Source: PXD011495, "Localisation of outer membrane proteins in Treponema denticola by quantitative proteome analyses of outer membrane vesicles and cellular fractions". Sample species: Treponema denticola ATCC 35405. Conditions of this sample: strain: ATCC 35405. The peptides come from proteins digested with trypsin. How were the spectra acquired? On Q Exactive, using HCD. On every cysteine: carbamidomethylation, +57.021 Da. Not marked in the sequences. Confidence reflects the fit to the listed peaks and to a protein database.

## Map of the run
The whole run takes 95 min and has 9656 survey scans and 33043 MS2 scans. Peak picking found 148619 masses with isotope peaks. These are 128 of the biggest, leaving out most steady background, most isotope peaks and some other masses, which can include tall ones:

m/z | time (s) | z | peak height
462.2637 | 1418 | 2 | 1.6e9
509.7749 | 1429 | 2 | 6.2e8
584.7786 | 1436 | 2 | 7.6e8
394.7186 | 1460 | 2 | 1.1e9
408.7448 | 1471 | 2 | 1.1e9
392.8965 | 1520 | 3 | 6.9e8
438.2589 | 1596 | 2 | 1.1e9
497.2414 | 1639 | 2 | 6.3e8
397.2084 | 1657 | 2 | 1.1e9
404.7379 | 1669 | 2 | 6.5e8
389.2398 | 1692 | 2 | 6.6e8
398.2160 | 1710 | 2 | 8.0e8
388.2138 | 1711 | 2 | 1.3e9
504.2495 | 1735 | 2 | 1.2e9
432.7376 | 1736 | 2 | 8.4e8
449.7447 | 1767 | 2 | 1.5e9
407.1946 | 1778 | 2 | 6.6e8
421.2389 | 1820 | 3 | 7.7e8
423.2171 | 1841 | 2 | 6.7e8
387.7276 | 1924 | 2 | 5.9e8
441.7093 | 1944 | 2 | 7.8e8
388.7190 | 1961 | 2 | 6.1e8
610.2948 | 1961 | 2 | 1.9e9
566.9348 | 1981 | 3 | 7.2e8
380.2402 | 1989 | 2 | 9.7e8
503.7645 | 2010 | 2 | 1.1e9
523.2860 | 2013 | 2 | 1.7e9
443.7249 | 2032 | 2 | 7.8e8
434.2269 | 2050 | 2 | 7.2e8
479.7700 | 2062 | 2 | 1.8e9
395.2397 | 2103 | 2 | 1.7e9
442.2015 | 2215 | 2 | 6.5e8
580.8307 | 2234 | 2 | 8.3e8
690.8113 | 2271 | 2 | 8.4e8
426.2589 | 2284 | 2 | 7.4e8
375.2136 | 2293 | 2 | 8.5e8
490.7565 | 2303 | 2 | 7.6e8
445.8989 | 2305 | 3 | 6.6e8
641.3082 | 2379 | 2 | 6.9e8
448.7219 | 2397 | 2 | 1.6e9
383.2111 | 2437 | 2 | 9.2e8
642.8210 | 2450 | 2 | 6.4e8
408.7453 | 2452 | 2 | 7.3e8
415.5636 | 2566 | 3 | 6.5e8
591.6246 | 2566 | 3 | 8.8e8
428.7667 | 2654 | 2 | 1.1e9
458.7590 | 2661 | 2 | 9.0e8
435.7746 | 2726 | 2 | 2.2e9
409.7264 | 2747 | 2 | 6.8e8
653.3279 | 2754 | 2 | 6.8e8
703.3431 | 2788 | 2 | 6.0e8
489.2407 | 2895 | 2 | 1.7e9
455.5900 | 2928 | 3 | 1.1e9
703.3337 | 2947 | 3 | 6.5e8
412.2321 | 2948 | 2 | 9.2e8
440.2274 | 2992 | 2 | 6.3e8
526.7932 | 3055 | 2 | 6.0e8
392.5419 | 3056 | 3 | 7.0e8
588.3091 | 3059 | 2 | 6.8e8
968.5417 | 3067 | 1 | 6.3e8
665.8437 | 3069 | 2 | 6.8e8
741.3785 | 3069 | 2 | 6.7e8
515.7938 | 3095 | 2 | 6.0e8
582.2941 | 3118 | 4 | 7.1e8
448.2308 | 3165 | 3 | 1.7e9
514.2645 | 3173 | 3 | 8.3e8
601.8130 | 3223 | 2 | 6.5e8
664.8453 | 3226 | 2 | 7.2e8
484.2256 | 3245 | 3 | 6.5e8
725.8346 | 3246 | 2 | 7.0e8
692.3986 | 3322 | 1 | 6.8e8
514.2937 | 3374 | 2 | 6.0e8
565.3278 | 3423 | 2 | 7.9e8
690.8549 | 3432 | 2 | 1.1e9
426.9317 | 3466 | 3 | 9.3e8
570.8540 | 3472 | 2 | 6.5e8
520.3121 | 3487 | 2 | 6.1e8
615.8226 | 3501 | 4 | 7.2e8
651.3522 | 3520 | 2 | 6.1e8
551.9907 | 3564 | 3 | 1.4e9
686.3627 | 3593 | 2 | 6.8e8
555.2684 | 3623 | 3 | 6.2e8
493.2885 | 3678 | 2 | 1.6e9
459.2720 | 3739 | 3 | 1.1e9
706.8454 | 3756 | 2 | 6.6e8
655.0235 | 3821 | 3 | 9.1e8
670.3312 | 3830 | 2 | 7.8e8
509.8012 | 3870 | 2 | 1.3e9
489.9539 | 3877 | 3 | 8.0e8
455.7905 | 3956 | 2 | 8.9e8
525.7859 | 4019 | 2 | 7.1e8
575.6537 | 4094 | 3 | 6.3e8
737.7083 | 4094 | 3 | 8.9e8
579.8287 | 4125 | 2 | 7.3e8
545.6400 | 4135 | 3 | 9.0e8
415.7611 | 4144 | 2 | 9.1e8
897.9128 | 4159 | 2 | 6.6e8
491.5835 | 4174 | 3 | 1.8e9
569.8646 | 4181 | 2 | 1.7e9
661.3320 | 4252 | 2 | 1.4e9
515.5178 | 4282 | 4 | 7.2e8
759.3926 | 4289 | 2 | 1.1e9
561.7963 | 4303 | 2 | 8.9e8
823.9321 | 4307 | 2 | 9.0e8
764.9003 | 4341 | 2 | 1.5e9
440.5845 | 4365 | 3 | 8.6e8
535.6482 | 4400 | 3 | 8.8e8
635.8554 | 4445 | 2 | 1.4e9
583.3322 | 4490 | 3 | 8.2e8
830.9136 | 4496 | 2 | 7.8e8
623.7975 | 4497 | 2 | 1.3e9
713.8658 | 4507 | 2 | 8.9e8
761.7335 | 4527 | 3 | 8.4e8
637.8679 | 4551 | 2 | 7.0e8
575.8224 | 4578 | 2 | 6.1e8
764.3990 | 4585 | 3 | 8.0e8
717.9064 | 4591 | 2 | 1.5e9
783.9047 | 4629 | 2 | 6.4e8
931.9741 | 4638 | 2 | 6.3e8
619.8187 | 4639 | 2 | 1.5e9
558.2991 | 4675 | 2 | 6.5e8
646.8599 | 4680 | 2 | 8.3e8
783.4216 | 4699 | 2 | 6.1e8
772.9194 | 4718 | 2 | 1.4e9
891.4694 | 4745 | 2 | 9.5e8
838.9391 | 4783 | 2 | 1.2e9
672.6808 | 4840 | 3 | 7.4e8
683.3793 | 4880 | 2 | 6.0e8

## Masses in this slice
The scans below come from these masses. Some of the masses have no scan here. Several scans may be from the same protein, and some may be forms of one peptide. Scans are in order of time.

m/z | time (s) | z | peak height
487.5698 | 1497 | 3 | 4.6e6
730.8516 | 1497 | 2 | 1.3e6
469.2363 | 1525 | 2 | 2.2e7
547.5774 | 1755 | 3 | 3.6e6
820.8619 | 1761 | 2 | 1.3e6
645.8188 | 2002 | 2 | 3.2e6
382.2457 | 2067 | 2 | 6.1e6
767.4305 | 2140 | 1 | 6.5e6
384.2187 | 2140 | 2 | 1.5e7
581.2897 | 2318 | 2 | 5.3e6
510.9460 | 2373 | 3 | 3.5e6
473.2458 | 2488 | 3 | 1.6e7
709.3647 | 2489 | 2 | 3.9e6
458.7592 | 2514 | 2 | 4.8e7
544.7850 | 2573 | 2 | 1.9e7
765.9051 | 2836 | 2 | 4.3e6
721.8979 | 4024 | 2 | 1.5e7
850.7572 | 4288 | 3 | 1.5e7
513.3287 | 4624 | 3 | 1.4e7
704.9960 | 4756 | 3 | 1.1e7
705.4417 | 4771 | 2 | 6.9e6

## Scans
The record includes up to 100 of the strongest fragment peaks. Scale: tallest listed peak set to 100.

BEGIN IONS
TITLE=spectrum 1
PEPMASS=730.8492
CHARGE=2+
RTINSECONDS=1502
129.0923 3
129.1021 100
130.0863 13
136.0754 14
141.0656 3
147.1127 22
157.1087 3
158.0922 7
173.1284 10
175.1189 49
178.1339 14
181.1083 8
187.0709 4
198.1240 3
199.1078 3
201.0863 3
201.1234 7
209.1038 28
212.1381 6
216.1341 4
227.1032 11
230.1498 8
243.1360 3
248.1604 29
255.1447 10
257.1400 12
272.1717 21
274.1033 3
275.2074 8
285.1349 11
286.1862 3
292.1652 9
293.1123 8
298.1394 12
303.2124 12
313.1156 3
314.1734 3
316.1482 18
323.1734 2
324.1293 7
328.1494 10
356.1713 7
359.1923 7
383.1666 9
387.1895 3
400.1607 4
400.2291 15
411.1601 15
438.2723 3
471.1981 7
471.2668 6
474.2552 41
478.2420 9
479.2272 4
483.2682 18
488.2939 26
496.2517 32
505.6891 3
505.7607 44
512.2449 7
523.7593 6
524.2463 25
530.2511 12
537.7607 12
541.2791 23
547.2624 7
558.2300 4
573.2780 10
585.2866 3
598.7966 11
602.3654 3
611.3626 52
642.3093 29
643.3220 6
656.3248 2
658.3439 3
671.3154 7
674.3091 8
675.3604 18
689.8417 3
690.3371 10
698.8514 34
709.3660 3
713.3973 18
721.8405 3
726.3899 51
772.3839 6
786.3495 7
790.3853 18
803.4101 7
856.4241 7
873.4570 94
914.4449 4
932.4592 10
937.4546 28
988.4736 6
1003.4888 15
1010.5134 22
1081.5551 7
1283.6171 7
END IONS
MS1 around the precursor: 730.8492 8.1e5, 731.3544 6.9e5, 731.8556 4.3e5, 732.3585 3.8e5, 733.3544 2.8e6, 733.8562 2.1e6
Ions assigned: 157.1087: y1-H2O; 158.0922: y1-NH3; 173.1284: a2; 175.1189: y1; 201.1234: b2; 255.1447: y2-NH3; 272.1717: y2; 274.1033: int SDA; 298.1394: b3-H2O; 316.1482: b3; 324.1293: int DAH; 356.1713: int AHF; 359.1923: a4; 387.1895: b4; 400.1607: int HFD; 400.2291: y3; 411.1601: int SDAH; 471.1981: int DAHF; 483.2682: y4-CH4SO; 496.2517: a5; 505.7607: y8-CH4SO++; 524.2463: b5; 537.7607: y8++; 541.2791: y9-CH4SO++; 547.2624: y4; 573.2780: y9++; 611.3626: y5-CH4SO; 642.3093: y11-CH4SO++; 643.3220: a6; 671.3154: b6; 674.3091: y11++; 675.3604: y5; 698.8514: p-CH4SO++; 721.8405: p-H2O++; 726.3899: y6-CH4SO; 772.3839: y6-H2O; 790.3853: y6; 873.4570: y7-CH4SO; 914.4449: b8; 937.4546: y7; 1010.5134: y8-CH4SO; 1081.5551: y9-CH4SO; 1283.6171: y11-CH4SO
Leading candidate: ISDAHFDKM(ox)QPR
How sure: 99%
Runners-up: none found

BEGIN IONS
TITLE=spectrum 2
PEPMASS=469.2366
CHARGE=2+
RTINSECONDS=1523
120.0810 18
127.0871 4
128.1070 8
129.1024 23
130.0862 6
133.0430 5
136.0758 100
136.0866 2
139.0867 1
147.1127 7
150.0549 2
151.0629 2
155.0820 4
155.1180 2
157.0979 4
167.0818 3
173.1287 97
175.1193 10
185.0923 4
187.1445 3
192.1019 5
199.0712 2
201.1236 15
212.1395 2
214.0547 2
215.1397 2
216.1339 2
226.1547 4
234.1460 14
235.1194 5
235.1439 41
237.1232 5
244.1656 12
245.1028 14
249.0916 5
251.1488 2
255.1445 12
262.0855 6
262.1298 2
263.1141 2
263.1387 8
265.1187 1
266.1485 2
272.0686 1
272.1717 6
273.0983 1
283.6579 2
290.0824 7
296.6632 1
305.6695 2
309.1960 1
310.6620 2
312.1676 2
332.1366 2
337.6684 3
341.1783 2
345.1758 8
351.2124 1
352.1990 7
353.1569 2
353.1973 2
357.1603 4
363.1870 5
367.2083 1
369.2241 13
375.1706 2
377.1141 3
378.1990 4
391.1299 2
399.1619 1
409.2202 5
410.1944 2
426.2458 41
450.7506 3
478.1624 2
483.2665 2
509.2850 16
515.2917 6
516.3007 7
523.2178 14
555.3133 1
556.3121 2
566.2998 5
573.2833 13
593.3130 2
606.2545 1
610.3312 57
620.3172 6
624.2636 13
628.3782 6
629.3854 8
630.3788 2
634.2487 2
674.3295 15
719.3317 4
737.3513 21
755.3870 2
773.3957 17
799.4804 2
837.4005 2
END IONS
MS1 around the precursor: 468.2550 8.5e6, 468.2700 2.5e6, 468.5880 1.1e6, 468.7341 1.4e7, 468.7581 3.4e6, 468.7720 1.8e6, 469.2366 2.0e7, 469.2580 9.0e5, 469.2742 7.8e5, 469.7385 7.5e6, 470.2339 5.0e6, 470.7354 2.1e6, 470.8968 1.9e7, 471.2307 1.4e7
Ions assigned: 129.1024: y1-H2O; 130.0862: y1-NH3; 133.0430: imm(C(cam)); 147.1127: y1; 173.1287: a2; 201.1236: b2; 216.1339: y2-H2O; 234.1460: y2; 345.1758: y3-H2O; 357.1603: int LTC-H2O; 363.1870: y3; 375.1706: int LTC; 377.1141: int CES; 391.1299: int TCE; 410.1944: y7-NH3++; 478.1624: int TCES; 523.2178: y4; 606.2545: y5-H2O; 624.2636: y5; 719.3317: y6-H2O; 737.3513: y6
Leading candidate: TVLTCESK
How sure: 99%
Runners-up: none found

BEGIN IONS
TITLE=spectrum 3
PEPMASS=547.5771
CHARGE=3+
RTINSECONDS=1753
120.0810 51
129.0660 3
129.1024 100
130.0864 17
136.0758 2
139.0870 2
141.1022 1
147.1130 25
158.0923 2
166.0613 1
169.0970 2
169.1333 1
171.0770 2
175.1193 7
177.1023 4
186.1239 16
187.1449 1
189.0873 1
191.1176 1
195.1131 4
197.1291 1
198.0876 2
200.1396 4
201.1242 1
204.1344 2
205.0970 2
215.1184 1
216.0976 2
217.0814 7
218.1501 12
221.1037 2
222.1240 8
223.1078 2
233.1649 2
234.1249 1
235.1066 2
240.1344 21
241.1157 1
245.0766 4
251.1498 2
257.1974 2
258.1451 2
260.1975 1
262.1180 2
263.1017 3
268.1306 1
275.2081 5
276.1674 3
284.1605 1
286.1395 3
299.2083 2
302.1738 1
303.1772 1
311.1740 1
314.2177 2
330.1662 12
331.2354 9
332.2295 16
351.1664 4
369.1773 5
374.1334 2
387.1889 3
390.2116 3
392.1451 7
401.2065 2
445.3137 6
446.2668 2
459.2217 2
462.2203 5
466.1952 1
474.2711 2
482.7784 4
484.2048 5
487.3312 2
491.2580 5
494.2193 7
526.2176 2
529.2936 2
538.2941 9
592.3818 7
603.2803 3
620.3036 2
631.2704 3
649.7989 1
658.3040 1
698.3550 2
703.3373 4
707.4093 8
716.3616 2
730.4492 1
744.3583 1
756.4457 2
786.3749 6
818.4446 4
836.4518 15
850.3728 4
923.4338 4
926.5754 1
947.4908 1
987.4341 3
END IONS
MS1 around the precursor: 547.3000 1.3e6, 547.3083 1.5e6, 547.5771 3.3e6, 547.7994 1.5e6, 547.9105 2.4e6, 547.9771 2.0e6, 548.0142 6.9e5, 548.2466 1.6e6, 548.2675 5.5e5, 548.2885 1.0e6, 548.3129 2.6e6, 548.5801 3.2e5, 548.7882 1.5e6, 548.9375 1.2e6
Ions assigned: 120.0810: imm(F); 158.0923: y1-NH3; 175.1193: y1; 234.1249: a3; 262.1180: b3; 303.1772: y3; 390.2116: y4; 491.2580: y5; 494.2193: y9-CH4SO++; 526.2176: y9++; 603.2803: y6-NH3; 620.3036: y6; 703.3373: y7-CH4SO; 850.3728: y8-CH4SO; 987.4341: y9-CH4SO
Leading candidate: GGFNTIHM(ox)M(ox)ETSGAR
How sure: 90%
Runners-up: none found

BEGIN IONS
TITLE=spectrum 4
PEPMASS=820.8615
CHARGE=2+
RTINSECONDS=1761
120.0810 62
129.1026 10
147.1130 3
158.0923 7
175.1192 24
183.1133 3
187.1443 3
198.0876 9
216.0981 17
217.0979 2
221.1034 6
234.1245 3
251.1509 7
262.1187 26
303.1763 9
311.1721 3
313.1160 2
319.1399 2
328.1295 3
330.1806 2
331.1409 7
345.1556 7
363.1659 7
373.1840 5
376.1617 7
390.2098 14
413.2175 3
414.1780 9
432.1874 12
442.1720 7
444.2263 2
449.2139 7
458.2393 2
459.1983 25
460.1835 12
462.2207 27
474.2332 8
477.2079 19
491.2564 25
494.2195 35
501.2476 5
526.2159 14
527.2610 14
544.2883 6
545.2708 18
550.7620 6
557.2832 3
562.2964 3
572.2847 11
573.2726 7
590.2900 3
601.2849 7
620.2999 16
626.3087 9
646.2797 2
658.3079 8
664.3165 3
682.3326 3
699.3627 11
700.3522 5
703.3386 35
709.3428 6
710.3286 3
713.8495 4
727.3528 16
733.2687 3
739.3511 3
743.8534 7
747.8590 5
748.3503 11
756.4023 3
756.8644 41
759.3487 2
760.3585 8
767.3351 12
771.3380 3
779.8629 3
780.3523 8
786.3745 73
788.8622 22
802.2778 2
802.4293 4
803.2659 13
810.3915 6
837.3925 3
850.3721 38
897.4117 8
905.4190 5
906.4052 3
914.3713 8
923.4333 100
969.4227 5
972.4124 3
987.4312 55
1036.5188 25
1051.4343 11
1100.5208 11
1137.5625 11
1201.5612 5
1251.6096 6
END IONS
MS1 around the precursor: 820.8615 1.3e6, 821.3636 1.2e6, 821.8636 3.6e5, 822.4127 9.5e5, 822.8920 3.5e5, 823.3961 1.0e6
Same neutral mass as scan 3, at another charge and at about the same time. Recurring here: scan 3's b3, y1, y3, y4, y5, y6 and y9++.
Ions assigned: 120.0810: imm(F); 158.0923: y1-NH3; 175.1192: y1; 198.0876: int SGA-H2O; 216.0981: int SGA; 234.1245: a3; 262.1187: b3; 303.1763: y3; 319.1399: int GFN; 345.1556: int FNT-H2O; 363.1659: int FNT; 373.1840: y4-NH3; 376.1617: b4; 390.2098: y4; 449.2139: a5; 459.1983: b5-H2O; 460.1835: b5-NH3; 474.2332: y5-NH3; 477.2079: b5; 491.2564: y5; 494.2195: y9-CH4SO++; 526.2159: y9++; 562.2964: a6; 572.2847: b6-H2O; 573.2726: b6-NH3; 590.2900: b6; 620.2999: y6; 703.3386: y7-CH4SO; 709.3428: b7-H2O; 710.3286: b7-NH3; 727.3528: b7; 767.3351: y7; 788.8622: p-CH4SO++; 810.3915: b8-CH4SO; 850.3721: y8-CH4SO; 914.3713: y8; 987.4312: y9-CH4SO; 1051.4343: y9; 1100.5208: y10-CH4SO; 1201.5612: y11-CH4SO
Leading candidate: GGFNTIHM(ox)M(ox)ETSGAR
How sure: 99%
Runners-up: none found

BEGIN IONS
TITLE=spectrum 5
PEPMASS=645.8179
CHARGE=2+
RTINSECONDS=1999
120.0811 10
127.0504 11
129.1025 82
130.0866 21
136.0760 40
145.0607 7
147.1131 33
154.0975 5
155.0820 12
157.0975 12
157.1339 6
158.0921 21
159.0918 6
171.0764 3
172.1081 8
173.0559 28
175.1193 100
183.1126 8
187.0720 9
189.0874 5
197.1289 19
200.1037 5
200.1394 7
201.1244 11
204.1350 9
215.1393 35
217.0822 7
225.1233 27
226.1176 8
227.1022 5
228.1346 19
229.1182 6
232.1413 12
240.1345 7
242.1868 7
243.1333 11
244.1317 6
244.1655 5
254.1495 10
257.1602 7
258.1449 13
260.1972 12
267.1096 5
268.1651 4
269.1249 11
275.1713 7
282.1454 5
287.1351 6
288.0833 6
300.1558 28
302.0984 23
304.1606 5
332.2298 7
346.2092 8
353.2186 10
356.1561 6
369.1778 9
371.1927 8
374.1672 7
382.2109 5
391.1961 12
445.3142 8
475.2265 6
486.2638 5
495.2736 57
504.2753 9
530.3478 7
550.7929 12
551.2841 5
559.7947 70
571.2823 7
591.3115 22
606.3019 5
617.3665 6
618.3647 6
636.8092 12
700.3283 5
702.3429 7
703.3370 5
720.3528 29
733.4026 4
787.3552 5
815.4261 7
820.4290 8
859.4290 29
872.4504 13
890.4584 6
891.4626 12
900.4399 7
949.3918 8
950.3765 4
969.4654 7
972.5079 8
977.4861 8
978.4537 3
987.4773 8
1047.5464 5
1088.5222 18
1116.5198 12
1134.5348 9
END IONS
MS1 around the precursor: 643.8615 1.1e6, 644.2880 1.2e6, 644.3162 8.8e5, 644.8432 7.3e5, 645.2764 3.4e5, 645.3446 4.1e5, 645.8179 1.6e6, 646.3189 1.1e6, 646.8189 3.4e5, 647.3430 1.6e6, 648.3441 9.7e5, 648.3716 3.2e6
Ions assigned: 145.0607: a2; 158.0921: y1-NH3; 173.0559: b2; 175.1193: y1; 183.1126: int SL-H2O; 189.0874: int ES-CO; 201.1244: int SL; 217.0822: int ES; 287.1351: y2-NH3; 302.0984: b3; 304.1606: y2; 374.1672: y3-NH3; 391.1961: y3; 486.2638: y4-H2O; 495.2736: y8++; 504.2753: y4; 550.7929: y9-H2O++; 551.2841: y9-NH3++; 559.7947: y9++; 571.2823: b5; 591.3115: y5; 636.8092: p-H2O++; 700.3283: b6; 702.3429: y6-H2O; 720.3528: y6; 787.3552: b7; 859.4290: y7-NH3; 872.4504: a8; 900.4399: b8; 969.4654: b9-H2O; 972.5079: y8-NH3; 987.4773: b9; 1088.5222: a10; 1116.5198: b10
Leading candidate: GDEIRESLSER
How sure: 99%
Runners-up: none found
Probably co-isolated: ELGVASDGDLKGK, charge 2, m/z 644.84; its peaks: 147.1131: y1; 204.1350: y2; 243.1333: b2; 300.1558: b3; 332.2298: y3; 445.3142: y4; 617.3665: y6; 890.4584: y9

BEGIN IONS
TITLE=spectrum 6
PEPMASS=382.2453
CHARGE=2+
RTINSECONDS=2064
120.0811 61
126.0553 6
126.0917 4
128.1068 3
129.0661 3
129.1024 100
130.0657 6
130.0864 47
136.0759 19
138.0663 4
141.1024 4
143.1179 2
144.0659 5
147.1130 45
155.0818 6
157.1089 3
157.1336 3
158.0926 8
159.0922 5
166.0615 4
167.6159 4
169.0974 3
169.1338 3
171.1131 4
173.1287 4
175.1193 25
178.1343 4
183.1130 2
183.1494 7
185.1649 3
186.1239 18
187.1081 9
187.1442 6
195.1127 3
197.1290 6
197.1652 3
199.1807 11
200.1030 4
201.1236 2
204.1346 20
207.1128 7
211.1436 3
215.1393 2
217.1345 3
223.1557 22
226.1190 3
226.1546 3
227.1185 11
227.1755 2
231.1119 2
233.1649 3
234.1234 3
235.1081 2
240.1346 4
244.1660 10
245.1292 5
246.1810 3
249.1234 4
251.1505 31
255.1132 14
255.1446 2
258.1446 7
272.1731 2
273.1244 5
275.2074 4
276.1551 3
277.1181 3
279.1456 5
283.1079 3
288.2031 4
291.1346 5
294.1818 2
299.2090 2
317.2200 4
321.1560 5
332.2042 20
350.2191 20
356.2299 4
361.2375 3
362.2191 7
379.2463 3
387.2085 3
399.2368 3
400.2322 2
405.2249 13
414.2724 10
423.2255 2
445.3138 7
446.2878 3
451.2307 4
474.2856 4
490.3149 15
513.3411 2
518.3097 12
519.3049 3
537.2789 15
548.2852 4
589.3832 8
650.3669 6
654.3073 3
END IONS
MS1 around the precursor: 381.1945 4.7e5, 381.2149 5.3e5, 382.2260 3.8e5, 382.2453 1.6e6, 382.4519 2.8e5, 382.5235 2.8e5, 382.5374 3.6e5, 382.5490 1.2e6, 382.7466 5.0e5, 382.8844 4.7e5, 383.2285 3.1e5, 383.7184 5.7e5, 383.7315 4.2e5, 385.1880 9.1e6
Ions assigned: 129.1024: y1-H2O; 130.0864: y1-NH3; 147.1130: y1; 186.1239: y2-H2O; 187.1081: y2-NH3; 204.1346: y2; 223.1557: a2; 251.1505: b2; 299.2090: y3-H2O; 317.2200: y3; 350.2191: b3; 414.2724: y4; 513.3411: y5
Leading candidate: HLVPIGK
How sure: 98%
Runners-up: none found

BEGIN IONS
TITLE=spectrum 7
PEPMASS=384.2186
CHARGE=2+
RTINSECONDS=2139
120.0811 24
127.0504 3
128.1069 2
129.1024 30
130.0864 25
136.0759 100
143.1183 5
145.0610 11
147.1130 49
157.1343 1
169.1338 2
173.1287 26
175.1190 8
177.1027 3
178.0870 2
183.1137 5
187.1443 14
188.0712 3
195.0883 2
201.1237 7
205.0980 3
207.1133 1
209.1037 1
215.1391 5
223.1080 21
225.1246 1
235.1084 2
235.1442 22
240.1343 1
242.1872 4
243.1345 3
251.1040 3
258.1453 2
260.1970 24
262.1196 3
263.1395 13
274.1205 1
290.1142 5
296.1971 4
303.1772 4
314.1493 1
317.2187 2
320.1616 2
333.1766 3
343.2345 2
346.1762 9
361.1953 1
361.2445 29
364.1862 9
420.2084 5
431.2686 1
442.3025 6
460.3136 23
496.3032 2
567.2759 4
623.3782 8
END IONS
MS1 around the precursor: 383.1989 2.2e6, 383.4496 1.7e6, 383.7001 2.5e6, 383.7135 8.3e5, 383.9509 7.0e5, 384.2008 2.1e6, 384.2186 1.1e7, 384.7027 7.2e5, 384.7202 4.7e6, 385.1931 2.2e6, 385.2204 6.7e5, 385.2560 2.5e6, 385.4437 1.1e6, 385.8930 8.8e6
Ions assigned: 127.0504: b2-H2O; 129.1024: y1-H2O; 130.0864: y1-NH3; 136.0759: imm(Y); 145.0610: b2; 147.1130: y1; 173.1287: int VT-CO; 183.1137: int VT-H2O; 187.1443: int TL-CO; 201.1237: int VT; 215.1391: int TL; 223.1080: int SY-CO; 235.1442: int YV-CO; 242.1872: y2-H2O; 251.1040: int SY; 260.1970: y2; 263.1395: int YV; 290.1142: b3-H2O; 343.2345: y3-H2O; 346.1762: int YVT-H2O; 361.2445: y3; 364.1862: int YVT; 442.3025: y4-H2O; 460.3136: y4; 623.3782: y5
Leading candidate: GSYVTLK
How sure: 95%
Runners-up: none found

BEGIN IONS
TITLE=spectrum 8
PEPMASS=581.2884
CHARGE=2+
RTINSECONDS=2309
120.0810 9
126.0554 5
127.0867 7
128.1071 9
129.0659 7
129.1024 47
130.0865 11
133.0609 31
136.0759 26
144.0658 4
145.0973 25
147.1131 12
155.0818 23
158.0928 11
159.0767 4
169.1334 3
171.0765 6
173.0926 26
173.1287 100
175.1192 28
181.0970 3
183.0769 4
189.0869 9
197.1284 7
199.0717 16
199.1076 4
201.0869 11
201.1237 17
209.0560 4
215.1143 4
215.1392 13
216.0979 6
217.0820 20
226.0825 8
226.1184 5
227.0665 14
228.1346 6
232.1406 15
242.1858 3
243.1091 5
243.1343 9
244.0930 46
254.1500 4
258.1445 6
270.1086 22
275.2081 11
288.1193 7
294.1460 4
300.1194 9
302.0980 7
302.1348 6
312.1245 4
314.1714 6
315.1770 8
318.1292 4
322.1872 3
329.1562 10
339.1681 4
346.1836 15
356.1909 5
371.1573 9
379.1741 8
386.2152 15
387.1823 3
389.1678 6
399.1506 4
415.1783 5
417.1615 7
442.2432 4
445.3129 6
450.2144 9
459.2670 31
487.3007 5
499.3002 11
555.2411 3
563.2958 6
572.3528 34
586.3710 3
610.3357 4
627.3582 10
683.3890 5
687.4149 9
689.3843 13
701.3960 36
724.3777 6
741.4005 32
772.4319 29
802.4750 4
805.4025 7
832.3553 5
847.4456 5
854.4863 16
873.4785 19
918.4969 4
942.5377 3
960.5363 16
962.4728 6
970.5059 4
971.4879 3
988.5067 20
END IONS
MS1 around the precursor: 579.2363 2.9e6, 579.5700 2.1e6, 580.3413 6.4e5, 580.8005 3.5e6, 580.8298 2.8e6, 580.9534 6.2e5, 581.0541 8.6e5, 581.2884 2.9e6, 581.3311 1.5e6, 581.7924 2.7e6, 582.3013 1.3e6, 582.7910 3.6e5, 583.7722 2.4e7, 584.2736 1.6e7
Ions assigned: 158.0928: y1-NH3; 175.1192: y1; 216.0979: a2; 226.0825: b2-H2O; 227.0665: b2-NH3; 244.0930: b2; 315.1770: y3-CH4SO; 339.1681: b3-H2O; 346.1836: y6++; 379.1741: y3; 386.2152: y4-CH4SO; 450.2144: y4; 499.3002: y5-CH4SO; 563.2958: y5; 627.3582: y6-CH4SO; 741.4005: y7-CH4SO; 805.4025: y7; 854.4863: y8-CH4SO; 918.4969: y8
Leading candidate: DQINQLAGM(ox)R
How sure: 90%
Runners-up: none found
Probably co-isolated: ATDTAEIINGR, charge 2, m/z 580.80; its peaks: 173.0926: b2; 232.1406: y2; 288.1193: b3; 389.1678: b4; 459.2670: y4; 572.3528: y5; 701.3960: y6; 772.4319: y7; 873.4785: y8; 988.5067: y9

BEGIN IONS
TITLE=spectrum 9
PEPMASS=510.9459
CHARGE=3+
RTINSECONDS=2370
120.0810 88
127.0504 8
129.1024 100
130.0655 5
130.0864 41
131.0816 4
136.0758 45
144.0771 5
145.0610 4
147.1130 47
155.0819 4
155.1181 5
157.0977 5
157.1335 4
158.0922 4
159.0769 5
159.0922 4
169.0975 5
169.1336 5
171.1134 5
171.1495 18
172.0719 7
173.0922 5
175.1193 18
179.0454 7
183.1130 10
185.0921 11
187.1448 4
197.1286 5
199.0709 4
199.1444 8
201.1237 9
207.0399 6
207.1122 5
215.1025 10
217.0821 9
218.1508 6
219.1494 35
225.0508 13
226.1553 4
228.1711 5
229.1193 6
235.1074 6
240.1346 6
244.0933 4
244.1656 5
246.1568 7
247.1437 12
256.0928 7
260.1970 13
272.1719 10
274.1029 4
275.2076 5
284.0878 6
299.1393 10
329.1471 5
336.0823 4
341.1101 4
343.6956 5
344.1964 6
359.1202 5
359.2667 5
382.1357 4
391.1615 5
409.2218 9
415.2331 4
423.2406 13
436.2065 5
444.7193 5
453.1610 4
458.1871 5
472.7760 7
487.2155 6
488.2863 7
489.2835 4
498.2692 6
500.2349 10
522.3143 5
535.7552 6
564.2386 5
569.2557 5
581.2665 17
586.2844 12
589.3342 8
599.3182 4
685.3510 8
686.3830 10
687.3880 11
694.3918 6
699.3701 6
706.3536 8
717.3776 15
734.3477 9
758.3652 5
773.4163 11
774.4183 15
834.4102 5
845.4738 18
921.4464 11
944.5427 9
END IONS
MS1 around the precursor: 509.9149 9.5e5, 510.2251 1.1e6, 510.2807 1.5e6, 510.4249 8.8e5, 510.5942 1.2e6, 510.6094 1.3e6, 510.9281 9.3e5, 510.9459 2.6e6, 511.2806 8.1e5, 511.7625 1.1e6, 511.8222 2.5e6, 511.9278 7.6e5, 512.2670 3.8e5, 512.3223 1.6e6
Ions assigned: 129.1024: y1-H2O; 130.0864: y1-NH3; 144.0771: a2; 147.1130: y1; 172.0719: b2; 256.0928: int GSE-H2O; 260.1970: y2; 274.1029: int GSE; 329.1471: int NDV; 341.1101: int END-H2O; 359.1202: int END; 359.2667: y3; 423.2406: y7++; 458.1871: int ENDV; 472.7760: y8++; 487.2155: b5; 522.3143: y9++; 569.2557: b6-NH3; 586.2844: b6; 685.3510: b7; 699.3701: y6-H2O; 717.3776: y6; 845.4738: y7; 944.5427: y8
Leading candidate: NGSEVVVKENDVIK as its M+1 isotope
How sure: 99%
Runners-up: none found

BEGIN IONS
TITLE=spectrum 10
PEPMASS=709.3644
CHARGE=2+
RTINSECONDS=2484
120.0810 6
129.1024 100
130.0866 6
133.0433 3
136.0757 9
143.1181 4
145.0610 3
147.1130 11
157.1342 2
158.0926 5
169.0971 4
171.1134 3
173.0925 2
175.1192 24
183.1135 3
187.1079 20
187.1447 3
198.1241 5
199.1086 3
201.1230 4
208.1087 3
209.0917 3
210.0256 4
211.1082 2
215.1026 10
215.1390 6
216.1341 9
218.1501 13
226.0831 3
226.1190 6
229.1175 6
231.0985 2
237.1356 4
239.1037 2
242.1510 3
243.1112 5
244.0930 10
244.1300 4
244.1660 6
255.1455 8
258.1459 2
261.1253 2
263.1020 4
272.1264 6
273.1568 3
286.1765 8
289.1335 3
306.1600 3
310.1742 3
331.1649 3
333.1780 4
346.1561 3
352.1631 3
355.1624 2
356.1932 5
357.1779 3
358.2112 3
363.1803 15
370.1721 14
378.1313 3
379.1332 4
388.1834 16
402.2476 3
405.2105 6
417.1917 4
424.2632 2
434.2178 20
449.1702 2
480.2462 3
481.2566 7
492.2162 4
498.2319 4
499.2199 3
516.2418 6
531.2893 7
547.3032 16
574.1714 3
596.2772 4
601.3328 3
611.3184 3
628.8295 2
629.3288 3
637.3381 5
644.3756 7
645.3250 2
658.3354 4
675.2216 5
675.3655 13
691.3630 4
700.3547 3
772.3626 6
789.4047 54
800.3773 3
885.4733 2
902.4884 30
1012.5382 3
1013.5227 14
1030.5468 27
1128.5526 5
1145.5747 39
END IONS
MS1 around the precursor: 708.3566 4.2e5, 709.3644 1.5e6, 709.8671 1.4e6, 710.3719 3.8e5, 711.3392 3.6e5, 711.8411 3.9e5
Ions assigned: 145.0610: b2; 158.0926: y1-NH3; 175.1192: y1; 198.1241: int SK-H2O; 216.1341: int SK; 242.1510: int QI; 243.1112: int NQ; 244.0930: int DQ; 244.1300: int KD; 255.1455: b3-H2O; 273.1568: b3; 289.1335: y2-NH3; 306.1600: y2; 346.1561: y3-NH3; 356.1932: int QIN; 357.1779: int DQI; 363.1803: y3; 370.1721: b4-H2O; 388.1834: b4; 417.1917: y4-NH3; 434.2178: y4; 498.2319: b5-H2O; 499.2199: b5-NH3; 516.2418: b5; 547.3032: y5; 601.3328: a6; 611.3184: b6-H2O; 628.8295: y11-NH3++; 629.3288: b6; 637.3381: y11++; 658.3354: y6-NH3; 675.3655: y6; 700.3547: p-H2O++; 789.4047: y7; 902.4884: y8; 1013.5227: y9-NH3; 1030.5468: y9; 1128.5526: y10-NH3; 1145.5747: y10
Leading candidate: GSKDQINQLAGMR
How sure: 99%
Runners-up: none found

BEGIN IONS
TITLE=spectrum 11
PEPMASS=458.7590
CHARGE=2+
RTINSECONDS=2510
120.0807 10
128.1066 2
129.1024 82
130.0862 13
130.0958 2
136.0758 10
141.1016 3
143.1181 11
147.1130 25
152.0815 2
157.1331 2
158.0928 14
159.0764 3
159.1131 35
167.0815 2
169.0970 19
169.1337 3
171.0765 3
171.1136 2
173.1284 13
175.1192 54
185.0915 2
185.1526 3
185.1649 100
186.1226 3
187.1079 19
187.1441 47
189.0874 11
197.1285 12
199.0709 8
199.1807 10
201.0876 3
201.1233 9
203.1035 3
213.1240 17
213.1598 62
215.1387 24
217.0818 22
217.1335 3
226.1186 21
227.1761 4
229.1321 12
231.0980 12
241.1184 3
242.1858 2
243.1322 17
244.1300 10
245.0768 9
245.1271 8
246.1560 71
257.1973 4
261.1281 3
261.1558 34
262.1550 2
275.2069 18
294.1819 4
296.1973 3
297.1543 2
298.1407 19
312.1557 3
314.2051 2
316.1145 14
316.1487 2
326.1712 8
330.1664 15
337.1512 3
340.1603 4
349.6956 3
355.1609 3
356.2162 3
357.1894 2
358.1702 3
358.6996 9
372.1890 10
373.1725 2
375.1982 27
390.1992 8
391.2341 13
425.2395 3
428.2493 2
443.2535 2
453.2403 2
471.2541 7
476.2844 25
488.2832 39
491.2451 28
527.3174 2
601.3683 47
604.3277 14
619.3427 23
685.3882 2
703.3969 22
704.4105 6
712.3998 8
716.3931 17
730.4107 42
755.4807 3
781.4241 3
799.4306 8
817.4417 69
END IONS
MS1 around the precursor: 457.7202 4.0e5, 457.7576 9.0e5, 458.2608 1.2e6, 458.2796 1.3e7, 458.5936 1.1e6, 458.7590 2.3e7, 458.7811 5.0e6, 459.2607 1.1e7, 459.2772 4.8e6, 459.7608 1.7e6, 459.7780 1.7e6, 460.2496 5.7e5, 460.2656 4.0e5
Ions assigned: 158.0928: y1-NH3; 159.1131: a2; 169.0970: b2-H2O; 175.1192: y1; 187.1079: b2; 229.1321: y2-NH3; 246.1560: y2; 298.1407: b3-H2O; 312.1557: int SEL-H2O; 316.1487: b3; 330.1664: int SEL; 356.2162: int ELL; 357.1894: y3-H2O; 358.1702: y3-NH3; 375.1982: y3; 443.2535: int SELL; 471.2541: y4-NH3; 488.2832: y4; 601.3683: y5; 712.3998: y6-H2O; 730.4107: y6; 799.4306: y7-H2O; 817.4417: y7
Leading candidate: VSELLEAR
How sure: 99%
Runners-up: none found
Probably co-isolated: VLVLTENK, charge 2, m/z 458.28; its peaks: 147.1130: y1; 213.1598: b2; 261.1558: y2; 390.1992: y3; 491.2451: y4; 604.3277: y5; 703.3969: y6

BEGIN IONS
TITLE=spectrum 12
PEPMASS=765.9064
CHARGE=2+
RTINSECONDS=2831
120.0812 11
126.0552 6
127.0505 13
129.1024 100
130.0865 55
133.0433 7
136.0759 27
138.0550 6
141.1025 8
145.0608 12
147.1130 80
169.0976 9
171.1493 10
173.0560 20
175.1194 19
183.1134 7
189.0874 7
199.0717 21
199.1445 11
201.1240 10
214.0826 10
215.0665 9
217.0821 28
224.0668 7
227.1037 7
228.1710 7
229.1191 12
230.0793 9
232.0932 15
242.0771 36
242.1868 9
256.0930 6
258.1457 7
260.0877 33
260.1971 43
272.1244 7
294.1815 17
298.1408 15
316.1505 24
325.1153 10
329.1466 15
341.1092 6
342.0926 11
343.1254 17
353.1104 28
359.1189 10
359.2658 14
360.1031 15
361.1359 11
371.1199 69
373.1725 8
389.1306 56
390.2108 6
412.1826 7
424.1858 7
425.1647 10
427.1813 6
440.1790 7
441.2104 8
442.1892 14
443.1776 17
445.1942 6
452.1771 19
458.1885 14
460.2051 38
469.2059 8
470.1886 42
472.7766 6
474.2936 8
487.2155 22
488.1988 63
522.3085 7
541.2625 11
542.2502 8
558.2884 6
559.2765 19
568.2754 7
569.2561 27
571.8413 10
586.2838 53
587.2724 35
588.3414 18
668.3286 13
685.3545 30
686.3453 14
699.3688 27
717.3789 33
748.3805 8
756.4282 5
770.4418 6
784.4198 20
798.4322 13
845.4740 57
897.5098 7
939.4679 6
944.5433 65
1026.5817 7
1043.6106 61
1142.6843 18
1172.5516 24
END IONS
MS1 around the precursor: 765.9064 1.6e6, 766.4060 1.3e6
Ions assigned: 129.1024: y1-H2O; 130.0865: y1-NH3; 145.0608: a2; 147.1130: y1; 171.1493: int VV-CO; 173.0560: b2; 189.0874: int SE-CO; 199.0717: int SE-H2O; 199.1445: int VV; 201.1240: int EV-CO; 217.0821: int SE; 228.1710: int VK; 229.1191: int EV; 230.0793: int ND; 232.0932: a3; 242.0771: b3-H2O; 242.1868: y2-H2O; 258.1457: int KE; 260.0877: b3; 260.1971: y2; 298.1408: int SEV-H2O; 316.1505: int SEV; 329.1466: int NDV; 341.1092: int END-H2O; 359.1189: int END; 359.2658: y3; 361.1359: a4; 371.1199: b4-H2O; 373.1725: int GSEV; 389.1306: b4; 458.1885: int ENDV; 460.2051: a5; 470.1886: b5-H2O; 472.7766: y8++; 474.2936: y4; 487.2155: int KEND; 488.1988: b5; 522.3085: y9++; 559.2765: a6; 569.2561: b6-H2O; 571.8413: y10++; 587.2724: b6; 588.3414: y5; 668.3286: b7-H2O; 699.3688: y6-H2O; 717.3789: y6; 845.4740: y7; 944.5433: y8; 1026.5817: y9-NH3; 1043.6106: y9; 1142.6843: y10; 1172.5516: b11
Leading candidate: N(deam)GSEVVVKENDVIK
How sure: 99%
Runners-up: none found

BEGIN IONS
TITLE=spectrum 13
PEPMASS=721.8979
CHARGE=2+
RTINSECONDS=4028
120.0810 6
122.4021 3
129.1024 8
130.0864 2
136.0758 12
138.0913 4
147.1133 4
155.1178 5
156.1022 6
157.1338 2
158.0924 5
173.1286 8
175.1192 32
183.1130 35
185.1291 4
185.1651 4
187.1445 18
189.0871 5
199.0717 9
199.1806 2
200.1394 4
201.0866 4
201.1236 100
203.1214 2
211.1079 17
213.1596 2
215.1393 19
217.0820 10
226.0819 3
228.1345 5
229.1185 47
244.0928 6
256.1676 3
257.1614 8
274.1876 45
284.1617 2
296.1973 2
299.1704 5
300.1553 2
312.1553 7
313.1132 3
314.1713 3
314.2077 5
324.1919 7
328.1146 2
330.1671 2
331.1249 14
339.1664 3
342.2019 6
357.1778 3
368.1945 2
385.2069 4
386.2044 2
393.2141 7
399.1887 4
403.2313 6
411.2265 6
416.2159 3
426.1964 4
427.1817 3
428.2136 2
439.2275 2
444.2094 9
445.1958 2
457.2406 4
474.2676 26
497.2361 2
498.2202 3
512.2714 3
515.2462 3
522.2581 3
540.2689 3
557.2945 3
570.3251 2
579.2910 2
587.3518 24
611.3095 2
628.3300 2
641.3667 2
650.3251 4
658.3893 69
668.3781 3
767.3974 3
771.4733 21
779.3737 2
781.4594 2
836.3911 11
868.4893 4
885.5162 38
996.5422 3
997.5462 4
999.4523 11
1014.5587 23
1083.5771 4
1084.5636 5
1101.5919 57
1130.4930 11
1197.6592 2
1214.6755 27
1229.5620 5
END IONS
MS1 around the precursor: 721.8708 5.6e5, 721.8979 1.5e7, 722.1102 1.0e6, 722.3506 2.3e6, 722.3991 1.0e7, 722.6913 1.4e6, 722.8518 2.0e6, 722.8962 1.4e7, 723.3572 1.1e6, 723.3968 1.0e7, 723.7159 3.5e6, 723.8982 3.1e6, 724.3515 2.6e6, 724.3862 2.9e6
Ions assigned: 157.1338: int IA-CO; 158.0924: y1-NH3; 175.1192: y1; 185.1291: int IA; 185.1651: int VL-CO; 189.0871: int SE-CO; 199.0717: int SE-H2O; 200.1394: int NI-CO; 201.0866: int AE; 201.1236: a2; 211.1079: b2-H2O; 213.1596: int VL; 217.0820: int SE; 226.0819: int EN-H2O; 228.1345: int NI; 229.1185: b2; 244.0928: int EN; 256.1676: int AIA; 257.1614: y2-NH3; 274.1876: y2; 299.1704: int NIA; 300.1553: int AEV; 312.1553: int LSE-H2O; 313.1132: int SEN-H2O; 314.1713: int IAE; 314.2077: a3; 324.1919: b3-H2O; 330.1671: int LSE; 331.1249: int SEN; 339.1664: int ENI-H2O; 342.2019: b3; 357.1778: int ENI; 385.2069: int AIAE; 386.2044: y3-NH3; 403.2313: y3; 411.2265: b4-H2O; 428.2136: int ENIA; 444.2094: int LSEN; 457.2406: y4-NH3; 474.2676: y4; 540.2689: b5-H2O; 570.3251: y5-NH3; 587.3518: y5; 641.3667: y6-NH3; 658.3893: y6; 767.3974: b7-H2O; 771.4733: y7; 868.4893: y8-NH3; 885.5162: y8; 996.5422: y9-H2O; 997.5462: y9-H2O isotope; 1014.5587: y9; 1083.5771: y10-H2O; 1084.5636: y10-NH3; 1101.5919: y10; 1197.6592: y11-NH3; 1214.6755: y11
Leading candidate: EVLSENIAIAEVR
How sure: 99%
Runners-up: none found

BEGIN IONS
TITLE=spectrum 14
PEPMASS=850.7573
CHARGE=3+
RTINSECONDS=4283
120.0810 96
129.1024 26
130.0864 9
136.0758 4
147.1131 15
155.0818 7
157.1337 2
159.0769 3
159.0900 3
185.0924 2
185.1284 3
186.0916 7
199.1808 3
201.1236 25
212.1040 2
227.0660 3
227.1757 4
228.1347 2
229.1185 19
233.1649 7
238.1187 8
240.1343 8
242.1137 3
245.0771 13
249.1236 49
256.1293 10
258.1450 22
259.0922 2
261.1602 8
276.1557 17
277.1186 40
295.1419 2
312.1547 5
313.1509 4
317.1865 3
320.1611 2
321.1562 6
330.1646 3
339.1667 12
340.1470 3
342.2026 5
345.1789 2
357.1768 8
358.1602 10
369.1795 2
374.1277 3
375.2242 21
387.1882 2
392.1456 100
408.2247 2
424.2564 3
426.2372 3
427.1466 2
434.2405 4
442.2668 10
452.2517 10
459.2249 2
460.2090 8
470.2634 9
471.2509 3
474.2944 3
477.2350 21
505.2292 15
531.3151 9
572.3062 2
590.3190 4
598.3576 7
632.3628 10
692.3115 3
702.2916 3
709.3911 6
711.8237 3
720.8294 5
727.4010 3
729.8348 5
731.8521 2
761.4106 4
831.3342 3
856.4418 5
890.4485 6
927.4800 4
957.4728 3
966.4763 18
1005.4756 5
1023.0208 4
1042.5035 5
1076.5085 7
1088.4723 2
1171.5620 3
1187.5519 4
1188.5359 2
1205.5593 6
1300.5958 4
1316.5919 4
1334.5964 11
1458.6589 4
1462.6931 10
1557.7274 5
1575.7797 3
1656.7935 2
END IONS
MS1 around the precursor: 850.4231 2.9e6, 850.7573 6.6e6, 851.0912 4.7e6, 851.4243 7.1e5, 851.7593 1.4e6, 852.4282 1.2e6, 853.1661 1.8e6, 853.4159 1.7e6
Ions assigned: 120.0810: imm(F); 129.1024: y1-H2O; 130.0864: y1-NH3; 147.1131: y1; 155.0818: int PG; 159.0769: int GT; 199.1808: int IL-CO; 201.1236: int DI-CO; 227.0660: int ED-H2O; 227.1757: int IL; 229.1185: int DI; 238.1187: int PGT-H2O; 245.0771: int ED; 249.1236: a2; 256.1293: int PGT; 258.1450: y2-H2O; 259.0922: int EE; 276.1557: y2; 277.1186: b2; 342.2026: int DIL; 357.1768: int PGTT; 358.1602: int EDI; 369.1795: int KEE-H2O; 375.2242: y3; 387.1882: int KEE; 392.1456: b3; 470.2634: int PGTTL; 474.2944: y4; 477.2350: a4; 505.2292: b4; 531.3151: y5; 598.3576: int PGTTLK; 632.3628: y6; 731.8521: y13++; 761.4106: y7; 890.4485: y8; 957.4728: y18-H2O++; 966.4763: y18++; 1005.4756: y9; 1023.0208: y19++; 1076.5085: y10; 1187.5519: y11-H2O; 1188.5359: y11-NH3; 1205.5593: y11; 1316.5919: y12-H2O; 1334.5964: y12; 1462.6931: y13; 1575.7797: y14
Leading candidate: FEDILPGTTLKEEADEETGVVEK as its M+1 isotope
How sure: 99%
Runners-up: none found

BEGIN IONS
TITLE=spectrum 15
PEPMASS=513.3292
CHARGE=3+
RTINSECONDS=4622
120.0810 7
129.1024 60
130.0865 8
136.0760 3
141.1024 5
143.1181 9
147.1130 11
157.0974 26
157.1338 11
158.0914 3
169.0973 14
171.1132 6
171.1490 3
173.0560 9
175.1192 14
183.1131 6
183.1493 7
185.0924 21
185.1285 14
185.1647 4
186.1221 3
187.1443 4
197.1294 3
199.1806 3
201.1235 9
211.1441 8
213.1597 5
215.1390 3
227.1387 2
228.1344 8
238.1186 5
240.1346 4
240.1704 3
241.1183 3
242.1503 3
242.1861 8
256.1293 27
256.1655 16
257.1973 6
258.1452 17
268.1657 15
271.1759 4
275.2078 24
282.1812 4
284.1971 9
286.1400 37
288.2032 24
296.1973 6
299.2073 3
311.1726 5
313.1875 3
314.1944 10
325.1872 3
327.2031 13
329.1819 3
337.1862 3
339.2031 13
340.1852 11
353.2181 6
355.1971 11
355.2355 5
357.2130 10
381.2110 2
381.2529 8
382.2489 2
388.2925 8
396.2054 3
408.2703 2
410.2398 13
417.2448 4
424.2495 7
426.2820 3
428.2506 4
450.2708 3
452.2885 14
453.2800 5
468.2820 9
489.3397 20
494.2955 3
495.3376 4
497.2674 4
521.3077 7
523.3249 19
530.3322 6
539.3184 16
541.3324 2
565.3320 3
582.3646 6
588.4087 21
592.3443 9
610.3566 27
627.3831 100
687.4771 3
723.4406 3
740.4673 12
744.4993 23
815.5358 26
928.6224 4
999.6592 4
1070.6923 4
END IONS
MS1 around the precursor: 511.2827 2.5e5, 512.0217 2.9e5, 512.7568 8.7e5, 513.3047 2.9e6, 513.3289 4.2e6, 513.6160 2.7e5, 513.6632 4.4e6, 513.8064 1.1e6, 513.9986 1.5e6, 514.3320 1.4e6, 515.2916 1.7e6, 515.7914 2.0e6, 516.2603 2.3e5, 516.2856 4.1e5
Ions assigned: 129.1024: y1-H2O; 130.0865: y1-NH3; 147.1130: y1; 157.0974: a2; 185.0924: b2; 228.1344: a3; 238.1186: b3-H2O; 242.1503: int IAG; 256.1293: b3; 256.1655: int LAA; 257.1973: y2-H2O; 268.1657: int PAV; 275.2078: y2; 284.1971: int AVL; 313.1875: int AIAG; 327.2031: a4; 337.1862: b4-H2O; 355.1971: b4; 355.2355: int AVLA; 357.2130: int GVVT; 381.2529: int PAVL; 388.2925: y3; 408.2703: y8++; 450.2708: b5-H2O; 452.2885: int PAVLA; 468.2820: b5; 489.3397: y4; 521.3077: b6-H2O; 523.3249: int PAVLAA; 539.3184: b6; 582.3646: a7; 588.4087: y5; 592.3443: b7-H2O; 610.3566: b7; 687.4771: y6; 723.4406: b8; 744.4993: y7; 815.5358: y8; 928.6224: y9; 999.6592: y10; 1070.6923: y11
Leading candidate: SPAVLAAIAGVVTIKK
How sure: 99%
Runners-up: none found

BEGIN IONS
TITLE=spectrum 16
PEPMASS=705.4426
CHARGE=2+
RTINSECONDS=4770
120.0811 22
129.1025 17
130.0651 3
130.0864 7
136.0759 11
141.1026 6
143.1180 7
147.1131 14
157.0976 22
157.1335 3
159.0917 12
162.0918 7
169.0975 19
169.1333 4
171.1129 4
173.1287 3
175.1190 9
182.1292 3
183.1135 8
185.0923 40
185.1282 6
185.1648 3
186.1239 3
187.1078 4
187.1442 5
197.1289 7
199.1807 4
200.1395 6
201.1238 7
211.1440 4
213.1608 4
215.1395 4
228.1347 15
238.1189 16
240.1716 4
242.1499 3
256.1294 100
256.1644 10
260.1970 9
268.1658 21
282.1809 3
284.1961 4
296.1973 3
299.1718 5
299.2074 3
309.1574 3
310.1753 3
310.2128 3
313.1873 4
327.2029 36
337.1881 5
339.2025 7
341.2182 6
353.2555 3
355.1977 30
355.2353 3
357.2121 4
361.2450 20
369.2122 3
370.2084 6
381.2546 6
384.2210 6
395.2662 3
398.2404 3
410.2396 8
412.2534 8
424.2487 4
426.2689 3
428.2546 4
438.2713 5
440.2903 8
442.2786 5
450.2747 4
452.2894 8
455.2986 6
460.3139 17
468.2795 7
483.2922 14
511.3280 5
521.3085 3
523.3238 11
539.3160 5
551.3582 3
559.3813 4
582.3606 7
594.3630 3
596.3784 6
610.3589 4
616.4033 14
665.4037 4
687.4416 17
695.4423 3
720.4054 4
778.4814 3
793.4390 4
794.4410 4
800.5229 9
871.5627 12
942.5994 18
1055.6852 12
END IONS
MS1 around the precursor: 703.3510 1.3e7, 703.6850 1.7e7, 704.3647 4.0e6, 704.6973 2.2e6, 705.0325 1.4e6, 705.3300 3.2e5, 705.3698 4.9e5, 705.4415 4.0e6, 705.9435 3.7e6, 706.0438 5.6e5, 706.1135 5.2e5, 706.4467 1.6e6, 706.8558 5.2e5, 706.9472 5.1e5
Against scan 15, this peptide measures about 128.10 Da lighter. Shared peaks include scan 15's b2, b3, b4, b5, b6, b7 and y1. Moved by the same mass: scan 15's y3 to 260.1970 (y2 here), y4 to 361.2450 (y3 here), y5 to 460.3139 (y4 here), y6 to 559.3813 (y5 here), y7 to 616.4033 (y6 here).
Ions assigned: 129.1025: y1-H2O; 130.0864: y1-NH3; 141.1026: int PA-CO; 143.1180: int AV-CO; 147.1131: y1; 157.0976: a2; 157.1335: int LA-CO; 169.0975: int PA; 171.1129: int AV; 173.1287: int VT-CO; 183.1135: int VT-H2O; 185.0923: b2; 185.1282: int LA; 185.1648: int VL-CO; 187.1442: int TI-CO; 197.1289: int TI-H2O; 201.1238: int VT; 213.1608: int VL; 215.1395: int TI; 228.1347: a3; 238.1189: b3-H2O; 242.1499: int IAG; 256.1294: b3; 256.1644: int LAA; 260.1970: y2; 268.1658: int PAV; 284.1961: int AVL; 313.1873: int AIAG; 327.2029: a4; 337.1881: b4-H2O; 341.2182: int IAGV; 355.1977: b4; 355.2353: int AVLA; 357.2121: int GVVT; 361.2450: y3; 440.2903: a5; 450.2747: b5-H2O; 452.2894: int PAVLA; 460.3139: y4; 468.2795: b5; 511.3280: a6; 521.3085: b6-H2O; 523.3238: int PAVLAA; 539.3160: b6; 559.3813: y5; 582.3606: a7; 610.3589: b7; 616.4033: y6; 687.4416: y7; 800.5229: y8; 871.5627: y9; 942.5994: y10; 1055.6852: y11
Leading candidate: SPAVLAAIAGVVTIK
How sure: 99%
Runners-up: none found

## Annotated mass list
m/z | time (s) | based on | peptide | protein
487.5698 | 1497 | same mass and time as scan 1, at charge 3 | ISDAHFDKM(ox)QPR | rpoC
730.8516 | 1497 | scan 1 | ISDAHFDKM(ox)QPR | rpoC
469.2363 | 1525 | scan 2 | TVLTCESK | rpoC
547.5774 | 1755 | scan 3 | GGFNTIHM(ox)M(ox)ETSGAR | rpoC
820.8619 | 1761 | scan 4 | GGFNTIHM(ox)M(ox)ETSGAR | rpoC
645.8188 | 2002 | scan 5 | GDEIRESLSER | rpoC
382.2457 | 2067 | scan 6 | HLVPIGK | rpoC
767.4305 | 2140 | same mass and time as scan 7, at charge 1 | GSYVTLK | rpoC
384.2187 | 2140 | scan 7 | GSYVTLK | rpoC
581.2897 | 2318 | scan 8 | DQINQLAGM(ox)R | rpoC
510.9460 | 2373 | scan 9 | NGSEVVVKENDVIK as its M+1 isotope | rpoC
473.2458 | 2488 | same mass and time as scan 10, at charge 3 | GSKDQINQLAGMR | rpoC
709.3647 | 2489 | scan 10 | GSKDQINQLAGMR | rpoC
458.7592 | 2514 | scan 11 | VSELLEAR | rpoC
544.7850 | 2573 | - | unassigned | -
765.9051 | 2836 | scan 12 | N(deam)GSEVVVKENDVIK | rpoC
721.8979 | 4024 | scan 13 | EVLSENIAIAEVR | rpoC
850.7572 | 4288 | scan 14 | FEDILPGTTLKEEADEETGVVEK as its M+1 isotope | rpoC
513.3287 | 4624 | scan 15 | SPAVLAAIAGVVTIKK | rpoC
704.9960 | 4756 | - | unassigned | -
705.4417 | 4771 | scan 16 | SPAVLAAIAGVVTIK | rpoC

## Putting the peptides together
- Scans 1, 2, 3, 4, 5, 6, 7, 8, 9, 10, 11, 12, 13, 14, 15 and 16: 14 peptides of DNA-directed RNA polymerase subunit beta' (rpoC, Q73JJ8). These scans cover residues 686-713, 797-807, 853-860, 933-939, 990-1002, 1019-1032, 1057-1079, 1081-1092, 1150-1157, 1161-1176 and 1197-1203 of its 1424 residues.